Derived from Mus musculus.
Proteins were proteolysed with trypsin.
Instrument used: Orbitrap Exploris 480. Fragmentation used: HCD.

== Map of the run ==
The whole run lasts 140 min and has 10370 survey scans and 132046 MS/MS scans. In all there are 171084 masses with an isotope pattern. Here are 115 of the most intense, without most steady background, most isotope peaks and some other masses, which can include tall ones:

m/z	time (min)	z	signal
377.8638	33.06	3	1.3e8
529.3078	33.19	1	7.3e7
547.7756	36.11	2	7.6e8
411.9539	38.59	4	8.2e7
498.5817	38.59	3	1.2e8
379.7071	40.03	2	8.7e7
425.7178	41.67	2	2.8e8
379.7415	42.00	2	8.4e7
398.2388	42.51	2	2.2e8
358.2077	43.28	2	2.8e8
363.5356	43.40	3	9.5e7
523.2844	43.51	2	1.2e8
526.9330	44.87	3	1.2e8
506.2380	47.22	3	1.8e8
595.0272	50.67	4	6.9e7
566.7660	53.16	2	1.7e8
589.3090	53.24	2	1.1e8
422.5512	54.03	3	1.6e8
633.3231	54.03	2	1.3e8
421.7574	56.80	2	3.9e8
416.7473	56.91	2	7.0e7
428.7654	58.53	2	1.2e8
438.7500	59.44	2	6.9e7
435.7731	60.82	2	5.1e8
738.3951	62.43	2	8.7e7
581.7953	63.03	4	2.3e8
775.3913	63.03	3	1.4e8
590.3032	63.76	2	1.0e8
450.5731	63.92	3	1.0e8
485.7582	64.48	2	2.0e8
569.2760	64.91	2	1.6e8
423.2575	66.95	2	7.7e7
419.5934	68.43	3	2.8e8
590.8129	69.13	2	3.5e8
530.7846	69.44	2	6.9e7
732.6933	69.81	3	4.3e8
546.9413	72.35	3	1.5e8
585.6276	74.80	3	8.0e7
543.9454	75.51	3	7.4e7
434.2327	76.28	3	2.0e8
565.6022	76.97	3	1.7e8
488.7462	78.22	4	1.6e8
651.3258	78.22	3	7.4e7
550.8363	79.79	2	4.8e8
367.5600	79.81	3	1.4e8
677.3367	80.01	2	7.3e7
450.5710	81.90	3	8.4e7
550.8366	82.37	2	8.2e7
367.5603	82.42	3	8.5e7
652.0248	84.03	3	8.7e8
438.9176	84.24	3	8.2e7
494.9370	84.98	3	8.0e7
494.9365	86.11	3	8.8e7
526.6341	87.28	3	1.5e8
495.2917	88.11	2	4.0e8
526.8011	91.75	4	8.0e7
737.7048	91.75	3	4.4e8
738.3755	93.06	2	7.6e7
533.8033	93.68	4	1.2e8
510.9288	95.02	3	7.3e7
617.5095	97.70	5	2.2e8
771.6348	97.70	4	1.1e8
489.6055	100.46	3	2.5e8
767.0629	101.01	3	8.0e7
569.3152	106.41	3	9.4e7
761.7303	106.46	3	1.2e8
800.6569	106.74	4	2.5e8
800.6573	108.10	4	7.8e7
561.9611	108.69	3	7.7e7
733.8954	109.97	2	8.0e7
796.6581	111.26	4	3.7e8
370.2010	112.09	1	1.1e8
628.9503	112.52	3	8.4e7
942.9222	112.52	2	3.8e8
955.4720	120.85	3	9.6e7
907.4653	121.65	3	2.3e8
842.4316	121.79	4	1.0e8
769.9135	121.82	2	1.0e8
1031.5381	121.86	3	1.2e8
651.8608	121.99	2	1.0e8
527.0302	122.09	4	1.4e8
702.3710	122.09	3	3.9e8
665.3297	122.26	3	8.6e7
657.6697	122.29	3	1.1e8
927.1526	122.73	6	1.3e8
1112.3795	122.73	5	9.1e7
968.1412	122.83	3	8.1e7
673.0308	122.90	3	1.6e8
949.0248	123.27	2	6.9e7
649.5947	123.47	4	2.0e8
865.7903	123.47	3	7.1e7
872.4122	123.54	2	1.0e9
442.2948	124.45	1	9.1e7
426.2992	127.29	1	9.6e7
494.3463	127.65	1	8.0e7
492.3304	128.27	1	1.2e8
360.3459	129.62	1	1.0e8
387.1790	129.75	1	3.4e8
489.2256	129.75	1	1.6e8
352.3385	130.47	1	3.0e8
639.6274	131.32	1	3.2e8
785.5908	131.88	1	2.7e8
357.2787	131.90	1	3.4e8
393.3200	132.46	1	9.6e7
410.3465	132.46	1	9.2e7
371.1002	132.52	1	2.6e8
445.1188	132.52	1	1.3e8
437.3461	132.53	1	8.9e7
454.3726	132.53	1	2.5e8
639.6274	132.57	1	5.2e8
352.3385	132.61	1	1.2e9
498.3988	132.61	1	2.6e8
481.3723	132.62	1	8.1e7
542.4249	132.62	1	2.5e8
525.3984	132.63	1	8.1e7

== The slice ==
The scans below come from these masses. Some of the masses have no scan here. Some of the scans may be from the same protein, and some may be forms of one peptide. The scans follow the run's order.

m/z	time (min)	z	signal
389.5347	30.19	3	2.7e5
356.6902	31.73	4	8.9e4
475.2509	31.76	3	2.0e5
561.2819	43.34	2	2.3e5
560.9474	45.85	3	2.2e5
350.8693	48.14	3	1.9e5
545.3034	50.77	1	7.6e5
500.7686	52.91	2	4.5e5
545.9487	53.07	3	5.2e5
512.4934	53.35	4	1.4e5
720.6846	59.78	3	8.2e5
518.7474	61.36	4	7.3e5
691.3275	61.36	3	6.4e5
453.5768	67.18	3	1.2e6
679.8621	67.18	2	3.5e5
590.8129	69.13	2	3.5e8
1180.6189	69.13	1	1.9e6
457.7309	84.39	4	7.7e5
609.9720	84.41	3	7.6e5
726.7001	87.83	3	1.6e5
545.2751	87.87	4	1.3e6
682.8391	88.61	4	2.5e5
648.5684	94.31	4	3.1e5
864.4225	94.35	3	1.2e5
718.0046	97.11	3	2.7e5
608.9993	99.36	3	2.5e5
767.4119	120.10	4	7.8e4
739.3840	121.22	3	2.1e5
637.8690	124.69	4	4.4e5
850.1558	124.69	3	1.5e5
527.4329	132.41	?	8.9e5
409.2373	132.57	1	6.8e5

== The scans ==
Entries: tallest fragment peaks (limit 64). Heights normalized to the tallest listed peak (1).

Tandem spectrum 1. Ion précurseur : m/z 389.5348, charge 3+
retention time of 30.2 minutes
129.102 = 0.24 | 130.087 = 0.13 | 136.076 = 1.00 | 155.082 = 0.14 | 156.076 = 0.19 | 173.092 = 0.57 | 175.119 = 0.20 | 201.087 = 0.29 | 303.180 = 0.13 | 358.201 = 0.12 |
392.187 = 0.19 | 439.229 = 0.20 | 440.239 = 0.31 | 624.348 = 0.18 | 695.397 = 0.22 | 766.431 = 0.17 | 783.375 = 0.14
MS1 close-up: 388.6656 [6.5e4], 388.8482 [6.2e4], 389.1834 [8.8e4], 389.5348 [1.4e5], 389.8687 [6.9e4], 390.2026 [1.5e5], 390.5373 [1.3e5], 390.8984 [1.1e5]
Peak assignments: {"175.119": "y1 +R", "303.180": "y3 +GA", "440.239": "y4 +H", "624.348": "y6 +AI", "695.397": "y7 +A", "766.431": "y8 +A", "201.087": "b2 +AE", "439.229": "y9-H2O(2+)", "173.092": "a2"}
Top candidate: AEAEAAAIHGAR
Estimated probability: 99%
From: RNA-binding protein 26 (Rbm26, Q6NZN0)

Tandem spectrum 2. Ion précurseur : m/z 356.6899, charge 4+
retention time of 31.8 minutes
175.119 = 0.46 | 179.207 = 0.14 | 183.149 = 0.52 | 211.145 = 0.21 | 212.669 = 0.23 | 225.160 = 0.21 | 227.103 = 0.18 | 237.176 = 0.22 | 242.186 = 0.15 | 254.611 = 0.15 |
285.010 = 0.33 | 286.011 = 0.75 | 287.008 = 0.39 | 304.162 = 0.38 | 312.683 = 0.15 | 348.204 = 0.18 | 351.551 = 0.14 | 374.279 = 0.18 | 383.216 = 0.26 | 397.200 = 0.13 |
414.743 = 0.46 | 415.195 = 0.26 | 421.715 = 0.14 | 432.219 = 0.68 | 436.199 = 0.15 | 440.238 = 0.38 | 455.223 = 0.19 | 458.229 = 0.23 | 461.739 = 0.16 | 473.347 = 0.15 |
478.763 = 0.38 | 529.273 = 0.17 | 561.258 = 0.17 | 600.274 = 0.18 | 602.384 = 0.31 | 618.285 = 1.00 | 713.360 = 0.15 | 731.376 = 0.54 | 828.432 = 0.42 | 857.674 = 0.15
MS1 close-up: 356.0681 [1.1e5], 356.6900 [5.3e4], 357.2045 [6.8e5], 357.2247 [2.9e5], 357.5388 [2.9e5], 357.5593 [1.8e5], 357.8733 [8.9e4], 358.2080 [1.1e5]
Peak assignments: {"175.119": "y1 +R", "440.238": "y4 +HGA", "312.683": "y6(2+) +AI", "348.204": "y7(2+) +A", "529.273": "b5"}
Top candidate: TRAEAEAAAIHGAR
Estimated probability: 90%
Runners-up: RVRPPQEEQER (confidence 5%)
From: RNA-binding protein 26 (Rbm26, Q6NZN0)

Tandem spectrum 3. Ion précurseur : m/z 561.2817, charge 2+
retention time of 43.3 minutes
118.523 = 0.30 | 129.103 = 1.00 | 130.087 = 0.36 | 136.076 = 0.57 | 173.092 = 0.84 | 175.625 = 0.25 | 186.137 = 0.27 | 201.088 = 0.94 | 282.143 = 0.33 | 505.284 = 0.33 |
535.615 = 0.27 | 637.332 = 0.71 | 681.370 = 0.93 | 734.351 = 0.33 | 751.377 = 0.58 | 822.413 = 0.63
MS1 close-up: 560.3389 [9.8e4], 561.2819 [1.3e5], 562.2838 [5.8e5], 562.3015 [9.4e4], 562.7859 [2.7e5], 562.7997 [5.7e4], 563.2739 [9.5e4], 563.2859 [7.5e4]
Peak assignments: {"637.332": "y5", "751.377": "y6 +N", "822.413": "y7 +A", "201.088": "b2 +EA", "129.103": "y1-H2O", "130.087": "y1-NH3", "734.351": "y6-NH3", "282.143": "b3-H2O", "173.092": "a2"}
Top candidate: EAVANFTNQK
Estimated probability: 90%
From: BMP-2-inducible protein kinase (Bmp2k, Q91Z96)

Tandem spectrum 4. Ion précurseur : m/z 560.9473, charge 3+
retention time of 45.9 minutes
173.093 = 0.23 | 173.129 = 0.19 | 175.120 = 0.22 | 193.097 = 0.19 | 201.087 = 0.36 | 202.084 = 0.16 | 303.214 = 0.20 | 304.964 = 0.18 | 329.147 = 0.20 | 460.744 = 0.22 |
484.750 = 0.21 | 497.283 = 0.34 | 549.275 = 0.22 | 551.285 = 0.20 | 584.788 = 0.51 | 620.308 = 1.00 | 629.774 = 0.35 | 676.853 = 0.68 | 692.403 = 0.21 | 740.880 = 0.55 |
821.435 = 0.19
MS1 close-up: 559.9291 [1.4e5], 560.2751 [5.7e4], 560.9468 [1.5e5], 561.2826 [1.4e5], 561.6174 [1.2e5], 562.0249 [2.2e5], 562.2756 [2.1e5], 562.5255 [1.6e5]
Peak assignments: {"175.120": "y1 +R", "497.283": "y4 +QPP", "484.750": "y8(2+)", "549.275": "y9(2+) +E", "584.788": "y10(2+) +A", "620.308": "y11(2+) +A", "676.853": "y12(2+) +L", "740.880": "y13(2+) +Q", "201.087": "b2 +AE", "329.147": "b3 +Q", "173.093": "a2"}
Top candidate: AEQLAAEAERDQPPR
Estimated probability: 99%
From: Pre-mRNA-splicing factor SYF1 (Xab2, Q9DCD2)

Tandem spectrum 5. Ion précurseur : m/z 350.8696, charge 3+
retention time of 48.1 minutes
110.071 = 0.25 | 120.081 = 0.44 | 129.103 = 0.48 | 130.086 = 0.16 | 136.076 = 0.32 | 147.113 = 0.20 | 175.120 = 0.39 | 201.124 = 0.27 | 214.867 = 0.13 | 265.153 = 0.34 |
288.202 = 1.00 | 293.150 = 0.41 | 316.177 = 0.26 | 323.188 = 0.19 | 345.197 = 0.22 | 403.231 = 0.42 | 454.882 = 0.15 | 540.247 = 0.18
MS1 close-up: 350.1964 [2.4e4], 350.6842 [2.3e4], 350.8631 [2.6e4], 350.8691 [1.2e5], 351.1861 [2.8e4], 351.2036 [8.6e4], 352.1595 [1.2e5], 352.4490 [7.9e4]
Peak assignments: nothing assigned
Top candidate: none found

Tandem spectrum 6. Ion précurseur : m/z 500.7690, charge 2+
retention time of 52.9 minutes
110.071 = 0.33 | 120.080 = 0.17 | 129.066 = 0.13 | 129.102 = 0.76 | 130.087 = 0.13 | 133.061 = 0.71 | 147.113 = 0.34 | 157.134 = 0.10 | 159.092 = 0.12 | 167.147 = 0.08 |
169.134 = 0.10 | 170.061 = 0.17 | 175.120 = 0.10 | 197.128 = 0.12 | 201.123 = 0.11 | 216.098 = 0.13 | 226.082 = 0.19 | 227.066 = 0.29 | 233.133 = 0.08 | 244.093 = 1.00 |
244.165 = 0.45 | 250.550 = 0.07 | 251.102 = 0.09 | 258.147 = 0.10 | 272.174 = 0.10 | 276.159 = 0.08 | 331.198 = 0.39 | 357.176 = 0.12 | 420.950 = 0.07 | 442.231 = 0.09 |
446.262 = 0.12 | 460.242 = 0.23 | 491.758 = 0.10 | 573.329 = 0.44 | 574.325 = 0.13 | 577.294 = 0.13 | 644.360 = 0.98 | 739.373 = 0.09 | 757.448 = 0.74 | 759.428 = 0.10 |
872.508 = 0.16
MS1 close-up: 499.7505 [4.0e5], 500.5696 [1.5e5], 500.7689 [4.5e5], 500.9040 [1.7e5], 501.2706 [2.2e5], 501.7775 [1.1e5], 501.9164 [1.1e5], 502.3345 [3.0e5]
Peak assignments: {"147.113": "y1 +K", "244.165": "y2 +P", "331.198": "y3 +S", "460.242": "y4 +E", "573.329": "y5 +L", "644.360": "y6 +A", "757.448": "y7 +L", "244.093": "b2 +DQ", "357.176": "b3 +L", "129.102": "y1-H2O", "130.087": "y1-NH3", "442.231": "y4-H2O", "226.082": "b2-H2O", "227.066": "b2-NH3", "739.373": "b7-H2O", "216.098": "a2", "491.758": "parent-H2O(2+)"}
Top candidate: DQLALESPK
Estimated probability: 99%
From: Large ribosomal subunit protein eL18 (Rpl18, P35980)

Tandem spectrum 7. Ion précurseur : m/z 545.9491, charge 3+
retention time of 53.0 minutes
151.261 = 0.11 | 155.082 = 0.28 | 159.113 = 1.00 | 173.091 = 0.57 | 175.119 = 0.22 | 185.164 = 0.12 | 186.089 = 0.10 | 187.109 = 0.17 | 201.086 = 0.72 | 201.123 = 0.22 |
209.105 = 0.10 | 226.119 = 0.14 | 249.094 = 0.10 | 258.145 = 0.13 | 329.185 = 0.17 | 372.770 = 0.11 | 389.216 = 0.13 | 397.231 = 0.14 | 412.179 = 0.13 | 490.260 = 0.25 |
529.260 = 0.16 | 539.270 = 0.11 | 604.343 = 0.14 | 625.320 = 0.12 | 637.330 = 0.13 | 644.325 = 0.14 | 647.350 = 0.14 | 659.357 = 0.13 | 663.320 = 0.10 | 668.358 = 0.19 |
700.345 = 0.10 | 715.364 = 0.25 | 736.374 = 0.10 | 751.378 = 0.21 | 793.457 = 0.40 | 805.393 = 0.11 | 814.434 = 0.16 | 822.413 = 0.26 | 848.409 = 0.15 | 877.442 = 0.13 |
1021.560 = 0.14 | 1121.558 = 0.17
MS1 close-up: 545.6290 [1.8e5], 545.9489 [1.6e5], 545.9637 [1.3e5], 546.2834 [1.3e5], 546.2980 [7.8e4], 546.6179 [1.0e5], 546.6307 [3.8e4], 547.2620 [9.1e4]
Compared with scan 3, this peptide measures about 514.28 Da heavier. Shared peaks include scan 3's y5, y6 and y7. Moved by the same mass: that scan's b2 to 715.364 (b7 here).
Peak assignments: {"389.216": "y3 +NQK", "490.260": "y4 +T", "637.330": "y5 +F", "751.378": "y6 +N", "822.413": "y7 +A", "1121.558": "y10 +EAV", "187.109": "b2 +SV", "258.145": "b3 +A", "644.325": "b6 +EKE", "715.364": "b7 +A", "814.434": "b8 +V", "805.393": "y7-NH3", "736.374": "b14-H2O(2+)", "159.113": "a2", "329.185": "internal-AEK"}
Top candidate: SVAEKEAVANFTNQK
Estimated probability: 99%
From: BMP-2-inducible protein kinase (Bmp2k, Q91Z96)

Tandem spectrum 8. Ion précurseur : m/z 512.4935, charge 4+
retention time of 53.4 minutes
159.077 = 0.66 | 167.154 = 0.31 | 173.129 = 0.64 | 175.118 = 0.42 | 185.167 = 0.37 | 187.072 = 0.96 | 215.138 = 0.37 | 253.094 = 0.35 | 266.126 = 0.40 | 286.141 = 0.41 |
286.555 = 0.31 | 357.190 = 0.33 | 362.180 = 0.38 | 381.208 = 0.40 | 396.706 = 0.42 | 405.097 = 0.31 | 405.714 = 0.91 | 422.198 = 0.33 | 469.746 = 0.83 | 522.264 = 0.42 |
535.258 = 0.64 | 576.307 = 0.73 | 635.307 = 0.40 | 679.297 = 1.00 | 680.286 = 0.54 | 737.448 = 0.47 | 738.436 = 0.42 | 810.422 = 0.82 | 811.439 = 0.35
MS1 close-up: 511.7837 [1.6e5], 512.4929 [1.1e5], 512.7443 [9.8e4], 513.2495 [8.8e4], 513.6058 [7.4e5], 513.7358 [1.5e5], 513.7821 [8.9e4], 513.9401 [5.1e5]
Peak assignments: {"175.118": "y1 +R", "576.307": "y6", "357.190": "y7(2+) +H", "810.422": "y8 +P", "405.714": "y8(2+)", "469.746": "y10(2+) +GA", "535.258": "y11(2+) +M", "635.307": "y13(2+) +AE", "679.297": "b5", "396.706": "y8-H2O(2+)", "159.077": "internal-SA"}
Top candidate: KEEYEVAEMGAPHGSASVR
Estimated probability: 90%
From: Interferon-induced transmembrane protein 3 (Ifitm3, Q9CQW9)

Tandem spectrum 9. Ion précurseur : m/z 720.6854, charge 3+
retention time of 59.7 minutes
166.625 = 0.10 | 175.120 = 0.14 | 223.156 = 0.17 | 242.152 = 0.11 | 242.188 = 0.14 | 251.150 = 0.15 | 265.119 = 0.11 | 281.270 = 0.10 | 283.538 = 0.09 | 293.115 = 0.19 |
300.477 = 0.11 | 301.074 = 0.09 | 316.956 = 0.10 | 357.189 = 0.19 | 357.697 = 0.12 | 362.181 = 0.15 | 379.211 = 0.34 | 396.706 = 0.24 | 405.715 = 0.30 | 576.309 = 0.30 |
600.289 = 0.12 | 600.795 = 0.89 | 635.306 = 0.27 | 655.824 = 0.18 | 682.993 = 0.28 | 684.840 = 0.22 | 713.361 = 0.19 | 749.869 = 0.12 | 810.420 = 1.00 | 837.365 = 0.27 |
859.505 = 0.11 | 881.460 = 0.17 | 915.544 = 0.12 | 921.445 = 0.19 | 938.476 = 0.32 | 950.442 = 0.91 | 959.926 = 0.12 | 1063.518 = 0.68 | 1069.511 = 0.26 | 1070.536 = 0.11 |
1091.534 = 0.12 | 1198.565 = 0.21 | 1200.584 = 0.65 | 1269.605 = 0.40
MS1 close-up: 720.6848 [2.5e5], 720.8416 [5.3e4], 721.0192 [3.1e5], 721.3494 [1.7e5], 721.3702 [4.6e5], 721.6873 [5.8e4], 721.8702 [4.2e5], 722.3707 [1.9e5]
Compared with scan 8, this peptide measures about 113.09 Da heavier. The peaks in common include that scan's y1, y6, y7(2+), y8, y8(2+) and y13(2+).
Peak assignments: {"175.120": "y1 +R", "576.309": "y6", "713.361": "y7 +H", "357.189": "y7(2+)", "810.420": "y8 +P", "405.715": "y8(2+)", "881.460": "y9 +A", "938.476": "y10 +G", "1069.511": "y11 +M", "1198.565": "y12 +E", "1269.605": "y13 +A", "635.306": "y13(2+)", "684.840": "y14(2+) +V", "959.926": "y18(2+)", "682.993": "y19(3+) +K", "242.188": "b2 +IK", "1091.534": "b9", "396.706": "y8-H2O(2+)", "921.445": "y10-NH3", "265.119": "internal-EY-CO", "293.115": "internal-EY"}
Top candidate: IKEEYEVAEMGAPHGSASVR
Estimated probability: 99%
From: Interferon-induced transmembrane protein 3 (Ifitm3, Q9CQW9)

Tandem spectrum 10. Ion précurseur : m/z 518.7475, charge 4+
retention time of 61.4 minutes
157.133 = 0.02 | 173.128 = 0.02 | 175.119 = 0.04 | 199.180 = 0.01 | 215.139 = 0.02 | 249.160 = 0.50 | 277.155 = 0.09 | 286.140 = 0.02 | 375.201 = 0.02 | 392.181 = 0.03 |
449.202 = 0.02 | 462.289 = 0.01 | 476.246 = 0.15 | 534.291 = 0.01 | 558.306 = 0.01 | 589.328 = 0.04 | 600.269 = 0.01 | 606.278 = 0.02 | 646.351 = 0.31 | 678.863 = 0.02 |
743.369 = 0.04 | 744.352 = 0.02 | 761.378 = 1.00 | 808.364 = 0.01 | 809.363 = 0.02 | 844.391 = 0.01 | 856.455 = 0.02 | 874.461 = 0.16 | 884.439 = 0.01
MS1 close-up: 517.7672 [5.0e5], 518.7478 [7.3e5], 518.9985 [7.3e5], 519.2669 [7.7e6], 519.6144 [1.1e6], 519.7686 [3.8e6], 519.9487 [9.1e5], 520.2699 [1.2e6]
Peak assignments: {"606.278": "y5", "844.391": "y7 +HT"}
Top candidate: AALEDDGLRASEHTASWDK
Estimated probability: 60%
From: Isoform 4 of cAMP-dependent protein kinase catalytic subunit beta (Prkacb, P68181-4), if the peptide is right
Likely interfering peptide: YLDGLTAER, charge 2, m/z 519.27; its peaks: y1 175.119, b2 277.155, y3 375.201, b3 392.181, b4 449.202, y4 476.246, y5 589.328, y6 646.351, y7 761.378, y8 874.461

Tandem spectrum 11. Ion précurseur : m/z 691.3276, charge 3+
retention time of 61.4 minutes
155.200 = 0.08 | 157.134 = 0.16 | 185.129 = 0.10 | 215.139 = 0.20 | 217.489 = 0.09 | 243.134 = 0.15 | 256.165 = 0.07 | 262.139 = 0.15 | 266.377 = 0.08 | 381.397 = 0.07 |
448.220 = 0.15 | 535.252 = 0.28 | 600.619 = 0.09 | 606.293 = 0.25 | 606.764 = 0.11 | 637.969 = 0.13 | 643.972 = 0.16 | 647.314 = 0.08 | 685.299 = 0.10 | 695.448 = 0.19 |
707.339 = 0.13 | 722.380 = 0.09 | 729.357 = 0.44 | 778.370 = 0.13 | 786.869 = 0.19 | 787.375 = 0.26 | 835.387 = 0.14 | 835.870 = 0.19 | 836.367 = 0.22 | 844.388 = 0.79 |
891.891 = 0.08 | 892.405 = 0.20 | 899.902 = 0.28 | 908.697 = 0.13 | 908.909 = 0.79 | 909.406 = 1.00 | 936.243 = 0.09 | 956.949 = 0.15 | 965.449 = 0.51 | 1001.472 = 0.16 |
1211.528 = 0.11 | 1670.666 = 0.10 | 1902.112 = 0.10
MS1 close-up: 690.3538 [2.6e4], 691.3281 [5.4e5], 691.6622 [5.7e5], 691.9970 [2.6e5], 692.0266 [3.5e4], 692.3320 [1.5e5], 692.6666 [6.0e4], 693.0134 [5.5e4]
Peak assignments: {"262.139": "y2 +DK", "448.220": "y3 +W", "535.252": "y4 +S", "606.293": "y5 +A", "707.339": "y6 +T", "844.388": "y7 +H", "729.357": "y13(2+)", "786.869": "y14(2+) +D", "908.909": "y16(2+) +ED", "965.449": "y17(2+) +L", "643.972": "y17(3+)", "256.165": "b3 +AAL", "778.370": "y14-NH3(2+)", "835.387": "y15-H2O(2+)", "835.870": "y15-NH3(2+)", "899.902": "y16-H2O(2+)", "956.949": "y17-NH3(2+)", "157.134": "internal-AL-CO", "185.129": "internal-AL", "215.139": "internal-LE-CO", "243.134": "internal-LE", "787.375": "y14(2+) 13C", "836.367": "y15-NH3(2+) 13C", "909.406": "y16(2+) 13C"}
Top candidate: AALEDDGLRASEHTASWDK
Estimated probability: 99%
From: Isoform 4 of cAMP-dependent protein kinase catalytic subunit beta (Prkacb, P68181-4)

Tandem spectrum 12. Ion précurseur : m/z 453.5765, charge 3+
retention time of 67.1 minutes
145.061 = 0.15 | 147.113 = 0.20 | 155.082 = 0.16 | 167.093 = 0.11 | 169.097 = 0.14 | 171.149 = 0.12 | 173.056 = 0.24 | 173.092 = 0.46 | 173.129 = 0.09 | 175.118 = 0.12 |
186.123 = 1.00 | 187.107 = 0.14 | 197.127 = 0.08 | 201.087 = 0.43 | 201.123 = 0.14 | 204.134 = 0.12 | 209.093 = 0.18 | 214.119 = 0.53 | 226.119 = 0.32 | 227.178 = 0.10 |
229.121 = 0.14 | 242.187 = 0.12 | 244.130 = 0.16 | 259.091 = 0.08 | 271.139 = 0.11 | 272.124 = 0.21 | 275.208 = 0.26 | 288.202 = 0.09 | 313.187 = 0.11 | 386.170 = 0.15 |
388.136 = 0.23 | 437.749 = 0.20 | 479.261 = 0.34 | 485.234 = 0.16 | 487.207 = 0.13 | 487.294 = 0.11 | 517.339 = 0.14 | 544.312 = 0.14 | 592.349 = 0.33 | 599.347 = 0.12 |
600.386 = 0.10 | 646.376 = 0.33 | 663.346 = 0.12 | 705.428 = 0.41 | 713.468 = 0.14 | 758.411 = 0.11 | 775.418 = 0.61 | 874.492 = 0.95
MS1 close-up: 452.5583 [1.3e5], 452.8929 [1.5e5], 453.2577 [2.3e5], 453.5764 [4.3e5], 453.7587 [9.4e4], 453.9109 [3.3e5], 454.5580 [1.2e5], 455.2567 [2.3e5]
Peak assignments: {"147.113": "y1 +K", "275.208": "y2 +K", "517.339": "y4 +EI", "646.376": "y5 +E", "775.418": "y6 +E", "874.492": "y7 +V", "437.749": "y7(2+)", "544.312": "y9(2+) +NV", "173.056": "b2 +DG", "272.124": "b3 +V", "386.170": "b4 +N", "485.234": "b5 +V", "145.061": "a2", "244.130": "a3", "271.139": "internal-GVN", "313.187": "internal-VNV", "388.136": "internal-EEE", "487.207": "internal-VEEE"}
Top candidate: DGVNVVEEEIKK
Estimated probability: 99%
From: BMP-2-inducible protein kinase (Bmp2k, Q91Z96)

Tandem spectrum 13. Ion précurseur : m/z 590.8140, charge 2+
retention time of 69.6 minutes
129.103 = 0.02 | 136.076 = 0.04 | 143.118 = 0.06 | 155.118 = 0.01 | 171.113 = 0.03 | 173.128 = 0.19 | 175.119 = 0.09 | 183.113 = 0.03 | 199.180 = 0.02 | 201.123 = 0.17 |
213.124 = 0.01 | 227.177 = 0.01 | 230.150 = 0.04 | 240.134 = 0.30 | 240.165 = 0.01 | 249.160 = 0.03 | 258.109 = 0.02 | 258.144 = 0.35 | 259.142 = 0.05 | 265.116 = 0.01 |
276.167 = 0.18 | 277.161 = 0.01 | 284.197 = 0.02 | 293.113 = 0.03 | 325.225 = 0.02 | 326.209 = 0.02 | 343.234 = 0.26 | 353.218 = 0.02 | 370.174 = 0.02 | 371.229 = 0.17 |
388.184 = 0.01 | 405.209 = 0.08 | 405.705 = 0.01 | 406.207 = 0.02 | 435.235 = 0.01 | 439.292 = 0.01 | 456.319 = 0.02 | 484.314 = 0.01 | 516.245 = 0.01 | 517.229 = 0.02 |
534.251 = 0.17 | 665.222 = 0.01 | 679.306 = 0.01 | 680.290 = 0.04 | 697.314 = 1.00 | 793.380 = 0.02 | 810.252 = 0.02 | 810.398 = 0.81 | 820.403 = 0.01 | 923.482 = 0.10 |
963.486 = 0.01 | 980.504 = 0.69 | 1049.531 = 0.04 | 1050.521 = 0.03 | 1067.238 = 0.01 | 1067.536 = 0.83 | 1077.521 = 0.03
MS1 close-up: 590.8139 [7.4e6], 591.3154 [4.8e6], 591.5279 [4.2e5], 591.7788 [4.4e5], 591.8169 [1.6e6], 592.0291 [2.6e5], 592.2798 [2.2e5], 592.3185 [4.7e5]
Peak assignments: {"175.119": "y1 +R", "276.167": "y2 +T", "405.209": "y3 +E", "534.251": "y4 +E", "697.314": "y5 +Y", "810.398": "y6 +I", "405.705": "y6(2+)", "923.482": "y7 +L", "980.504": "y8 +G", "1067.536": "y9 +S", "201.123": "b2 +IS", "258.144": "b3 +G", "371.229": "b4 +L", "484.314": "b5 +I", "259.142": "y2-NH3", "388.184": "y3-NH3", "516.245": "y4-H2O", "517.229": "y4-NH3", "679.306": "y5-H2O", "680.290": "y5-NH3", "963.486": "y8-NH3", "1049.531": "y9-H2O", "183.113": "b2-H2O", "240.134": "b3-H2O", "353.218": "b4-H2O", "173.128": "a2", "230.150": "a3", "343.234": "a4", "456.319": "a5", "143.118": "internal-GL-CO", "171.113": "internal-GL", "199.180": "internal-LI-CO", "227.177": "internal-LI", "265.116": "internal-YE-CO", "284.197": "internal-GLI", "293.113": "internal-YE", "136.076": "immonium Y"}
Top candidate: ISGLIYEETR
Estimated probability: 99%
From: Histone H4 (H4c1, P62806)

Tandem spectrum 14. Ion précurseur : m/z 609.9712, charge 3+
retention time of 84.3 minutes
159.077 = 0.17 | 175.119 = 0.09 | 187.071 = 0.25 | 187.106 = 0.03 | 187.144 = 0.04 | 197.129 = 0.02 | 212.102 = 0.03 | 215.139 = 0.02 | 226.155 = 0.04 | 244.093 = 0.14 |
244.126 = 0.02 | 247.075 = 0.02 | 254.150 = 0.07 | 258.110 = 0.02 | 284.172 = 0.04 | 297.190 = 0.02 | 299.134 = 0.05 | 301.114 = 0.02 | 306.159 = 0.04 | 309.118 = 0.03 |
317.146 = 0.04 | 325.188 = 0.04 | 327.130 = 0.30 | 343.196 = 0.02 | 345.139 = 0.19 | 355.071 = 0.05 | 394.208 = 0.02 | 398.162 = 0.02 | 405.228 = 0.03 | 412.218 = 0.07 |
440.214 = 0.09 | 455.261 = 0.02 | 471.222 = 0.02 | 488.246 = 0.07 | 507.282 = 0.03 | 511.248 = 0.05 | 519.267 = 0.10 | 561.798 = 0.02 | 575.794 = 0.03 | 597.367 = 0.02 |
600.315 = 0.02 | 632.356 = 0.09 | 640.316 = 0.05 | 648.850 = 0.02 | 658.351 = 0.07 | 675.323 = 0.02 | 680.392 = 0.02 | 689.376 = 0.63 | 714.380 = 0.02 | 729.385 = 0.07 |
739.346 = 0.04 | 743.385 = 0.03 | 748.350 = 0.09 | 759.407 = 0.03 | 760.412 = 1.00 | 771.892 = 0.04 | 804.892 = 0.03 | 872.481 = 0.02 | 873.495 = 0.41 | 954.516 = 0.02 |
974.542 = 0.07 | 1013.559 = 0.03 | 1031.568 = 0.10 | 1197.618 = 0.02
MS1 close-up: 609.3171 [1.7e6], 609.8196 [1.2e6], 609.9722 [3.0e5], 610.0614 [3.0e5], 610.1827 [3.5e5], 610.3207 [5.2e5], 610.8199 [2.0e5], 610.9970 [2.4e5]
Peak assignments: {"284.172": "y2 +HK", "597.367": "y5 +SLL", "954.516": "y8 +NGW", "1197.618": "y10 +DK", "648.850": "y11(2+) +V", "714.380": "y12(2+) +M", "771.892": "y13(2+) +D", "187.071": "b2 +AD", "159.077": "a2"}
Top candidate: ADVDMVDKNGWSLLHK
Estimated probability: 90%
From: Rabankyrin-5 (Ankfy1, Q810B6)

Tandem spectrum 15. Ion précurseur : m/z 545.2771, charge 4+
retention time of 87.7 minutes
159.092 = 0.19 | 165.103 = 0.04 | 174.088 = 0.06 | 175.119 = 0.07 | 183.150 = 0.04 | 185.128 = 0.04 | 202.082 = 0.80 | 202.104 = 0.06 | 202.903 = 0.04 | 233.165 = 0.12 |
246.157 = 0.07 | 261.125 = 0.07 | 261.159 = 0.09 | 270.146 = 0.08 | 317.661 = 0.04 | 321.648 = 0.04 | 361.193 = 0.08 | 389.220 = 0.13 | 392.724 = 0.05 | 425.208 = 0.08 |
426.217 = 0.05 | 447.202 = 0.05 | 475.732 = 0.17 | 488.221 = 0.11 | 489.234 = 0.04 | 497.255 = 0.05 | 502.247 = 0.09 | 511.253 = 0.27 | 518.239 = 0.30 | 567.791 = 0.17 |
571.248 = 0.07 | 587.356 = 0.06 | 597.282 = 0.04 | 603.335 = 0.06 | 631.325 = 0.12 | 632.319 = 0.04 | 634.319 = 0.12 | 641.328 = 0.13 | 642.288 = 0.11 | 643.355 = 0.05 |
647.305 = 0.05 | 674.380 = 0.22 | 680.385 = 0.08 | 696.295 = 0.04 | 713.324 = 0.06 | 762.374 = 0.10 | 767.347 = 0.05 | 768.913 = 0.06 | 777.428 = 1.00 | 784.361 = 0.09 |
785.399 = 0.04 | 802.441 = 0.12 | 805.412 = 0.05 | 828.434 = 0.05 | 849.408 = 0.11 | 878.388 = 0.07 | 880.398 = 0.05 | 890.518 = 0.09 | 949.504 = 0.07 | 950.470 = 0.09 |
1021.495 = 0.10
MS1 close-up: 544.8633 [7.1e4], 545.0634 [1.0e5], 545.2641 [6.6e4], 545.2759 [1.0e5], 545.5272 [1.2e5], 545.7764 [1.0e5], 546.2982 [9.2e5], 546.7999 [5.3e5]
Peak assignments: {"175.119": "y1 +R", "426.217": "y3 +NH", "497.255": "y4 +A", "634.319": "y5 +H", "317.661": "y5(2+)", "762.374": "y7 +GA", "849.408": "y8 +S", "425.208": "y8(2+)", "950.470": "y9 +T", "475.732": "y9(2+)", "1021.495": "y10 +A", "511.253": "y10(2+)", "567.791": "y11(2+) +L", "641.328": "y12(2+) +F", "768.913": "y15(2+) +AAL", "571.248": "b7", "642.288": "b8 +A", "713.324": "b9 +A", "784.361": "b10 +A", "502.247": "y10-H2O(2+)", "632.319": "y12-H2O(2+)", "696.295": "b9-NH3"}
Top candidate: AAGAGNEAAALFLATSGAHANHR
Estimated probability: 99%
From: Rabankyrin-5 (Ankfy1, Q810B6)

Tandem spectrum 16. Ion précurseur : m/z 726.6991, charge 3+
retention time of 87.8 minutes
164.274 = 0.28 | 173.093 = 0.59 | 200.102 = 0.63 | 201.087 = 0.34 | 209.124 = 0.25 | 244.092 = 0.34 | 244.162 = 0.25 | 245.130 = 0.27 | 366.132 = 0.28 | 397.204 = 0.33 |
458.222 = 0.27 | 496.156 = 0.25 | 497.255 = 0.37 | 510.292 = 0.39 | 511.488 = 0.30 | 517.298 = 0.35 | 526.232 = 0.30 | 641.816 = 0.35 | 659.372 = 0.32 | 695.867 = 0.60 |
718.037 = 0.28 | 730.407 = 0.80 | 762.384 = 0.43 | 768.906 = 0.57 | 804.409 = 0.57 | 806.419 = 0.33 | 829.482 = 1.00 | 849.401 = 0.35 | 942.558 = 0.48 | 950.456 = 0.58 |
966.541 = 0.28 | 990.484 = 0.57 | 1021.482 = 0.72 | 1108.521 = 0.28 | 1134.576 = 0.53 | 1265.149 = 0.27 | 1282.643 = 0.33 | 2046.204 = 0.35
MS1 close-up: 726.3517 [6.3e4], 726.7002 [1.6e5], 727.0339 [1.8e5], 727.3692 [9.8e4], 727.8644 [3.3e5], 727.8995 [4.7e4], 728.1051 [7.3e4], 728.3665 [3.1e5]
The same neutral mass as scan 15, in a different charge state and at about the same time. Recurring here: scan 15's y4, y7, y8, y9, y10 and y15(2+).
Peak assignments: {"497.255": "y4", "762.384": "y7 +GAH", "849.401": "y8 +S", "950.456": "y9 +T", "1021.482": "y10 +A", "1134.576": "y11 +L", "768.906": "y15(2+)", "804.409": "y16(2+) +A", "200.102": "b3 +AAG"}
Top candidate: AAGAGNEAAALFLATSGAHANHR
Estimated probability: 90%
From: Rabankyrin-5 (Ankfy1, Q810B6)

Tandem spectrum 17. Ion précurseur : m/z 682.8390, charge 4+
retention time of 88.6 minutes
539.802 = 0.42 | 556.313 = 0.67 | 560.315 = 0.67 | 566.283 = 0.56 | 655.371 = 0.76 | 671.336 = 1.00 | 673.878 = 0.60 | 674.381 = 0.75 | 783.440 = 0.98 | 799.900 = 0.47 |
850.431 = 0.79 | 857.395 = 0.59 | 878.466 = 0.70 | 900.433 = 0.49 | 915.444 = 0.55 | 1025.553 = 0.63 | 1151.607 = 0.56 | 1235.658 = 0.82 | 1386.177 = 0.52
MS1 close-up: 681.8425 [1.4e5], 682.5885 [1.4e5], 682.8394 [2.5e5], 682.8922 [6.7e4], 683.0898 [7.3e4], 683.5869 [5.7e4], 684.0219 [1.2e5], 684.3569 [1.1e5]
Peak assignments: {"560.315": "y5", "671.336": "y12(2+)", "556.313": "b5", "655.371": "b6 +V", "783.440": "b7 +Q"}
Top candidate: KENALVQMADASQAQLAM[+15.9949]NHLSGQR isolated at M+1
Estimated probability: 60%
From: Polypyrimidine tract-binding protein 3 (Ptbp3, Q8BHD7), if the peptide is right

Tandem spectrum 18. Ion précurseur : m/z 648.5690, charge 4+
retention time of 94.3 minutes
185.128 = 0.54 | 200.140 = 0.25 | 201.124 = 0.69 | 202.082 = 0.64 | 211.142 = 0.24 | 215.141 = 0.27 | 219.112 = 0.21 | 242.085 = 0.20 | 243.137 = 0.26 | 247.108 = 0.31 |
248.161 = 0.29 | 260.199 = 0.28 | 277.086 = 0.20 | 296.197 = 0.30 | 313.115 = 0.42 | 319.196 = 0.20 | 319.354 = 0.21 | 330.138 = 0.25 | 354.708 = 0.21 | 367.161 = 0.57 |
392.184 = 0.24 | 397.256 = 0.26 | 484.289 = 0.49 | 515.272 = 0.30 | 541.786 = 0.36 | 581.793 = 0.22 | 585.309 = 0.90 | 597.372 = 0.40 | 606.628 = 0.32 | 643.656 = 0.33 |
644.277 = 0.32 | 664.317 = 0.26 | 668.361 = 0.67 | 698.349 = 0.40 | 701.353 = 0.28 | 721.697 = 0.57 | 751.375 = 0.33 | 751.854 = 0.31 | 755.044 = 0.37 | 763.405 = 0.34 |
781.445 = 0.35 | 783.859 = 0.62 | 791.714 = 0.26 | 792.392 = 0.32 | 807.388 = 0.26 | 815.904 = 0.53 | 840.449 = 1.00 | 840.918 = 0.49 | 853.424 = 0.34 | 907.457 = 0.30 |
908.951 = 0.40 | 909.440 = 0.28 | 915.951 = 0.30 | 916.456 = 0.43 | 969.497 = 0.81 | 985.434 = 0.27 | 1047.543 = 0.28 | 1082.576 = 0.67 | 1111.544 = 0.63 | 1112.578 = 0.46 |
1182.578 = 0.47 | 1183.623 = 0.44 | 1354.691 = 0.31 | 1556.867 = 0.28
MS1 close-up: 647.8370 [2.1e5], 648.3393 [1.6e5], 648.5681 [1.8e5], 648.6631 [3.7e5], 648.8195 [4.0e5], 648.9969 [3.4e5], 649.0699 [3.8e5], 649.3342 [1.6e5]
Peak assignments: {"248.161": "y2 +TK", "319.196": "y3 +A", "668.361": "y6 +SYV", "781.445": "y7 +I", "1047.543": "y9 +EH", "581.793": "y10(2+) +D", "908.951": "y15(2+)", "721.697": "y18(3+) +AFQ", "202.082": "b2 +SN", "330.138": "b3 +Q", "201.124": "y4-NH3(2+)", "515.272": "y9-H2O(2+)", "313.115": "b3-NH3"}
Top candidate: SNQVAFQHFQELDEHISYVATK
Estimated probability: 90%
From: Exocyst complex component 5 (Exoc5, Q3TPX4)
Likely interfering peptide: ISIEM[+15.9949]NGTLEDQLSHLK, charge 3, m/z 648.66; its peaks: y2 260.199, y3 397.256, y4 484.289, y5 597.372, y8 969.497, y12 1354.691

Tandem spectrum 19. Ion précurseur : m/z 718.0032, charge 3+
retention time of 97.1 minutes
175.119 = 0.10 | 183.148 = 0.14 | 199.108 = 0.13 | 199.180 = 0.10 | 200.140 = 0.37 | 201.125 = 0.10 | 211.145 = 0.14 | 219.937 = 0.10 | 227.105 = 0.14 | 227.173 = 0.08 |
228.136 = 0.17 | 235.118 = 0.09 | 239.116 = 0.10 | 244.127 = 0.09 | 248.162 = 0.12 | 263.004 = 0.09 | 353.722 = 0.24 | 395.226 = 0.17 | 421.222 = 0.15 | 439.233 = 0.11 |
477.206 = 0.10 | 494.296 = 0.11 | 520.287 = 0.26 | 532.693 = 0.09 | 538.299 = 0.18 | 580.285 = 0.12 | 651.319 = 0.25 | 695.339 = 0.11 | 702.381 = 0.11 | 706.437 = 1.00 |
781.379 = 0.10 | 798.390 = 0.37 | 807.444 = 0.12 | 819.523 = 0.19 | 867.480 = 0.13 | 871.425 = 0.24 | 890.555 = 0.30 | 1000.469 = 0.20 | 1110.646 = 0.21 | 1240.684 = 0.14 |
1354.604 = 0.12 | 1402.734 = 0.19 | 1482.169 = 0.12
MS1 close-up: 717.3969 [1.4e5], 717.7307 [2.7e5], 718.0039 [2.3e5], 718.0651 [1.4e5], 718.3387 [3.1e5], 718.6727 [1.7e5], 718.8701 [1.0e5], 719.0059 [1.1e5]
Peak assignments: {"248.162": "y2 +TK", "395.226": "y3 +F", "494.296": "y4 +V", "871.425": "y7 +DFD", "1000.469": "y8 +E", "1354.604": "y11 +PEQ", "228.136": "b2 +NL", "580.285": "b5 +SQH", "651.319": "b6 +A", "798.390": "b7 +F", "200.140": "a2"}
Top candidate: NLSQHAFPEQEDFDVFTK
Estimated probability: 99%
From: BMP-2-inducible protein kinase (Bmp2k, Q91Z96)

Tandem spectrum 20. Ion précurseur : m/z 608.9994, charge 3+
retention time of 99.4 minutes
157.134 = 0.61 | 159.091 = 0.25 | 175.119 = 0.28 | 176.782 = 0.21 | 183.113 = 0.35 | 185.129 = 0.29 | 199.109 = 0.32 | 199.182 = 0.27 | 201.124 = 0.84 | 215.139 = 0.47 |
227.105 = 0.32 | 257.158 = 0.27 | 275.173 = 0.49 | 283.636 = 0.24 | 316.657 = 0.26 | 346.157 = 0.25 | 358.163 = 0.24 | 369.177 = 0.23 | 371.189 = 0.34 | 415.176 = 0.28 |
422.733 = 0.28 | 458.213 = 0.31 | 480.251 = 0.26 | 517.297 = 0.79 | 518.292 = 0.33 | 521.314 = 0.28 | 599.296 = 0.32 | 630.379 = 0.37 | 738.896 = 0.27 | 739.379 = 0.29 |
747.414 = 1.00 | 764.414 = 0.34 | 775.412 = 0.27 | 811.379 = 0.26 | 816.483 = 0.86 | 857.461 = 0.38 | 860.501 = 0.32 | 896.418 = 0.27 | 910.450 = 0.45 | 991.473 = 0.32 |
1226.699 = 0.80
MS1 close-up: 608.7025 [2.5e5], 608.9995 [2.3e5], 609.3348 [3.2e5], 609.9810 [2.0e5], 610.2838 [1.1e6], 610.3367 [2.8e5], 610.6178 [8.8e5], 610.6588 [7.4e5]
Peak assignments: {"275.173": "y2 +QK", "517.297": "y4 +LE", "630.379": "y5 +I", "816.483": "y7 +SV", "1226.699": "y11", "185.129": "b2 +IA", "599.296": "b5 +YNH", "811.379": "b7 +PD", "910.450": "b8 +V", "157.134": "a2", "415.176": "internal-YNH"}
Top candidate: IAYNHPDVVSVILEQK
Estimated probability: 99%
From: Rabankyrin-5 (Ankfy1, Q810B6)

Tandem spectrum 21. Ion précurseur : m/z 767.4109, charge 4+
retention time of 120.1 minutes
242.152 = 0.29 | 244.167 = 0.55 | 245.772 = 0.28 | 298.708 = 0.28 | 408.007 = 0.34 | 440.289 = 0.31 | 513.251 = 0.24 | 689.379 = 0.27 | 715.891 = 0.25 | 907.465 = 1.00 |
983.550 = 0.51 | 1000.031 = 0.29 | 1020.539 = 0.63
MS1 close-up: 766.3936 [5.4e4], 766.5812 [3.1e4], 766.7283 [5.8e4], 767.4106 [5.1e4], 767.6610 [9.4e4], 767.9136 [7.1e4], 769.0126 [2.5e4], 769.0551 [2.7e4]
Peak assignments: {"244.167": "y2 +PK", "440.289": "y4 +PV", "983.550": "y9", "907.465": "b9", "1020.539": "b10 +L", "689.379": "b7-H2O", "242.152": "internal-LQ"}
Top candidate: HGLANLTAELLQQGANPNLQTEEALPVPK
Estimated probability: 60%
From: Rabankyrin-5 (Ankfy1, Q810B6), if the peptide is right

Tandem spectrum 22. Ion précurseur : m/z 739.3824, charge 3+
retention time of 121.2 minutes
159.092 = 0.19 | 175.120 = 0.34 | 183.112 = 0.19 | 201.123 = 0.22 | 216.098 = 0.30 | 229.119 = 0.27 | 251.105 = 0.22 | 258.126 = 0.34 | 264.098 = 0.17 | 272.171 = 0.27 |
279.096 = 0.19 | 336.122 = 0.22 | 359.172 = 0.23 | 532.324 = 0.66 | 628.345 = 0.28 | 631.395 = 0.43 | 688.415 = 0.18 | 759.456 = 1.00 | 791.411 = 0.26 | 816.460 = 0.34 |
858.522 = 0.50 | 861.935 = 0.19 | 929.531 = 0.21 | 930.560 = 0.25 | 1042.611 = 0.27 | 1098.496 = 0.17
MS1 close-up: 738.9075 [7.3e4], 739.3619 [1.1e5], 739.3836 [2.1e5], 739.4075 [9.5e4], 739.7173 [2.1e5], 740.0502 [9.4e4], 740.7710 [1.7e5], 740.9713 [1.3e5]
Peak assignments: {"175.120": "y1 +R", "272.171": "y2 +P", "532.324": "y4 +FL", "631.395": "y5 +V", "759.456": "y6 +Q", "858.522": "y7 +V", "258.126": "b2 +AW", "359.172": "b3 +T", "216.098": "internal-TN", "159.092": "immonium W"}
Top candidate: AWTNPETLTESQVQVFLPR
Estimated probability: 90%
From: Serpin B8 (Serpinb8, O08800)

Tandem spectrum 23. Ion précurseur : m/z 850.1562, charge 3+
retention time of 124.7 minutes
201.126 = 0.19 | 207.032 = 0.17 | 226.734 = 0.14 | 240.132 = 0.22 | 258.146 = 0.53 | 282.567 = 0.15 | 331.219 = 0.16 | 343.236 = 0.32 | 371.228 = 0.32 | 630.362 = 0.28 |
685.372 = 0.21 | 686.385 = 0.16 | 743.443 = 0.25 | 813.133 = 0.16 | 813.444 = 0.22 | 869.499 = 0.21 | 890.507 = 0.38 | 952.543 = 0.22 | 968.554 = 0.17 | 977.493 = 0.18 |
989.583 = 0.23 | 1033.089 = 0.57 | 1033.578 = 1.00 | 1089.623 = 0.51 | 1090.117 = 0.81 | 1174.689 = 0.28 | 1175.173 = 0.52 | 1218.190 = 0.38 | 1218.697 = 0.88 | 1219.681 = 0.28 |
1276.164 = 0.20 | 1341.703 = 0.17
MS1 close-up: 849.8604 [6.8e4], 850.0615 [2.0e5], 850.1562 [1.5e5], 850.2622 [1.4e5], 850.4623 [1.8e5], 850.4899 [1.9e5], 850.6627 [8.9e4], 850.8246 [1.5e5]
Relative to scan 13, the neutral mass is about 1367.83 Da heavier. Recurring here: that scan's b2, b3 and b4. Shifted by that mass, divided by the ion's charge: scan 13's y6(2+) to 1089.623 (y18(2+) here).
Peak assignments: {"630.362": "y5", "743.443": "y6 +L", "890.507": "y7 +F", "989.583": "y8 +V", "1033.089": "y17(2+)", "1089.623": "y18(2+) +I", "1174.689": "y20(2+) +GL", "1218.190": "y21(2+) +S", "201.126": "b2 +IS", "258.146": "b3 +G", "371.228": "b4 +L", "240.132": "b3-H2O", "343.236": "a4", "1090.117": "y18(2+) 13C", "1218.697": "y21(2+) 13C"}
Top candidate: ISGLIYEETRGVLKVFLENVIR
Estimated probability: 90%
From: Histone H4 (H4c1, P62806)

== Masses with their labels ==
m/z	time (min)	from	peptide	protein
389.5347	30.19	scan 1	AEAEAAAIHGAR	Rbm26
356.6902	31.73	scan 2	TRAEAEAAAIHGAR	Rbm26
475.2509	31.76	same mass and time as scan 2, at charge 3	TRAEAEAAAIHGAR	Rbm26
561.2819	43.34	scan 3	EAVANFTNQK	Bmp2k
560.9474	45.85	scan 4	AEQLAAEAERDQPPR	Xab2
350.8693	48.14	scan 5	unknown	-
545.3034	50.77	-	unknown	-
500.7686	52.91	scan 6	DQLALESPK	Rpl18
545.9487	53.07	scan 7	SVAEKEAVANFTNQK	Bmp2k
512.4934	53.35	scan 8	KEEYEVAEMGAPHGSASVR	Ifitm3
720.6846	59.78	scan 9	IKEEYEVAEMGAPHGSASVR	Ifitm3
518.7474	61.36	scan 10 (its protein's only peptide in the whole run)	AALEDDGLRASEHTASWDK (uncertain)	Prkacb, if the peptide is right (rests on one peptide)
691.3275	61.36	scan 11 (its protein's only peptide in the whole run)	AALEDDGLRASEHTASWDK	Prkacb (rests on one peptide)
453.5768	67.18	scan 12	DGVNVVEEEIKK	Bmp2k
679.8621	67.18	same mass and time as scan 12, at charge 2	DGVNVVEEEIKK	Bmp2k
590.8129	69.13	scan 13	ISGLIYEETR	H4c1
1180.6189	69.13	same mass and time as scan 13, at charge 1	ISGLIYEETR	H4c1
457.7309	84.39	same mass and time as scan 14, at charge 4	ADVDMVDKNGWSLLHK	Ankfy1
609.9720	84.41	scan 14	ADVDMVDKNGWSLLHK	Ankfy1
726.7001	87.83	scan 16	AAGAGNEAAALFLATSGAHANHR	Ankfy1
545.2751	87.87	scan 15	AAGAGNEAAALFLATSGAHANHR	Ankfy1
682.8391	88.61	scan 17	KENALVQMADASQAQLAM[+15.9949]NHLSGQR isolated at M+1 (uncertain)	Ptbp3, if the peptide is right
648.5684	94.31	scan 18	SNQVAFQHFQELDEHISYVATK	Exoc5
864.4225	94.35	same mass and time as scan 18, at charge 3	SNQVAFQHFQELDEHISYVATK	Exoc5
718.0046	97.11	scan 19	NLSQHAFPEQEDFDVFTK	Bmp2k
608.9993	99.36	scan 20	IAYNHPDVVSVILEQK	Ankfy1
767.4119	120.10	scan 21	HGLANLTAELLQQGANPNLQTEEALPVPK (uncertain)	Ankfy1, if the peptide is right
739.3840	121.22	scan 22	AWTNPETLTESQVQVFLPR	Serpinb8
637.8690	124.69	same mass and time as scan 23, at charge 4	ISGLIYEETRGVLKVFLENVIR	H4c1
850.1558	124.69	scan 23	ISGLIYEETRGVLKVFLENVIR	H4c1
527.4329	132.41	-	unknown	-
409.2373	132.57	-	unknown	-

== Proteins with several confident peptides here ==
- Scans 1 and 2: 2 peptides of RNA-binding protein 26 (Rbm26, Q6NZN0). These scans cover residues 939-952 of its 1012 residues.
- Scans 3, 7, 12 and 19: 4 peptides of BMP-2-inducible protein kinase (Bmp2k, Q91Z96). These scans cover residues 209-220, 586-600 and 863-880 of its 1138 residues.
- Scans 8 and 9: 2 peptides of Interferon-induced transmembrane protein 3 (Ifitm3, Q9CQW9). These scans cover residues 23-42 of its 137 residues.
- Scans 13 and 23: 2 peptides of Histone H4 (H4c1, P62806). These scans cover residues 47-68 of its 103 residues.
- Scans 14, 15, 16 and 20: 3 peptides of Rabankyrin-5 (Ankfy1, Q810B6). These scans cover residues 280-295, 465-487 and 551-566 of its 1169 residues. Scan 21 may belong here too.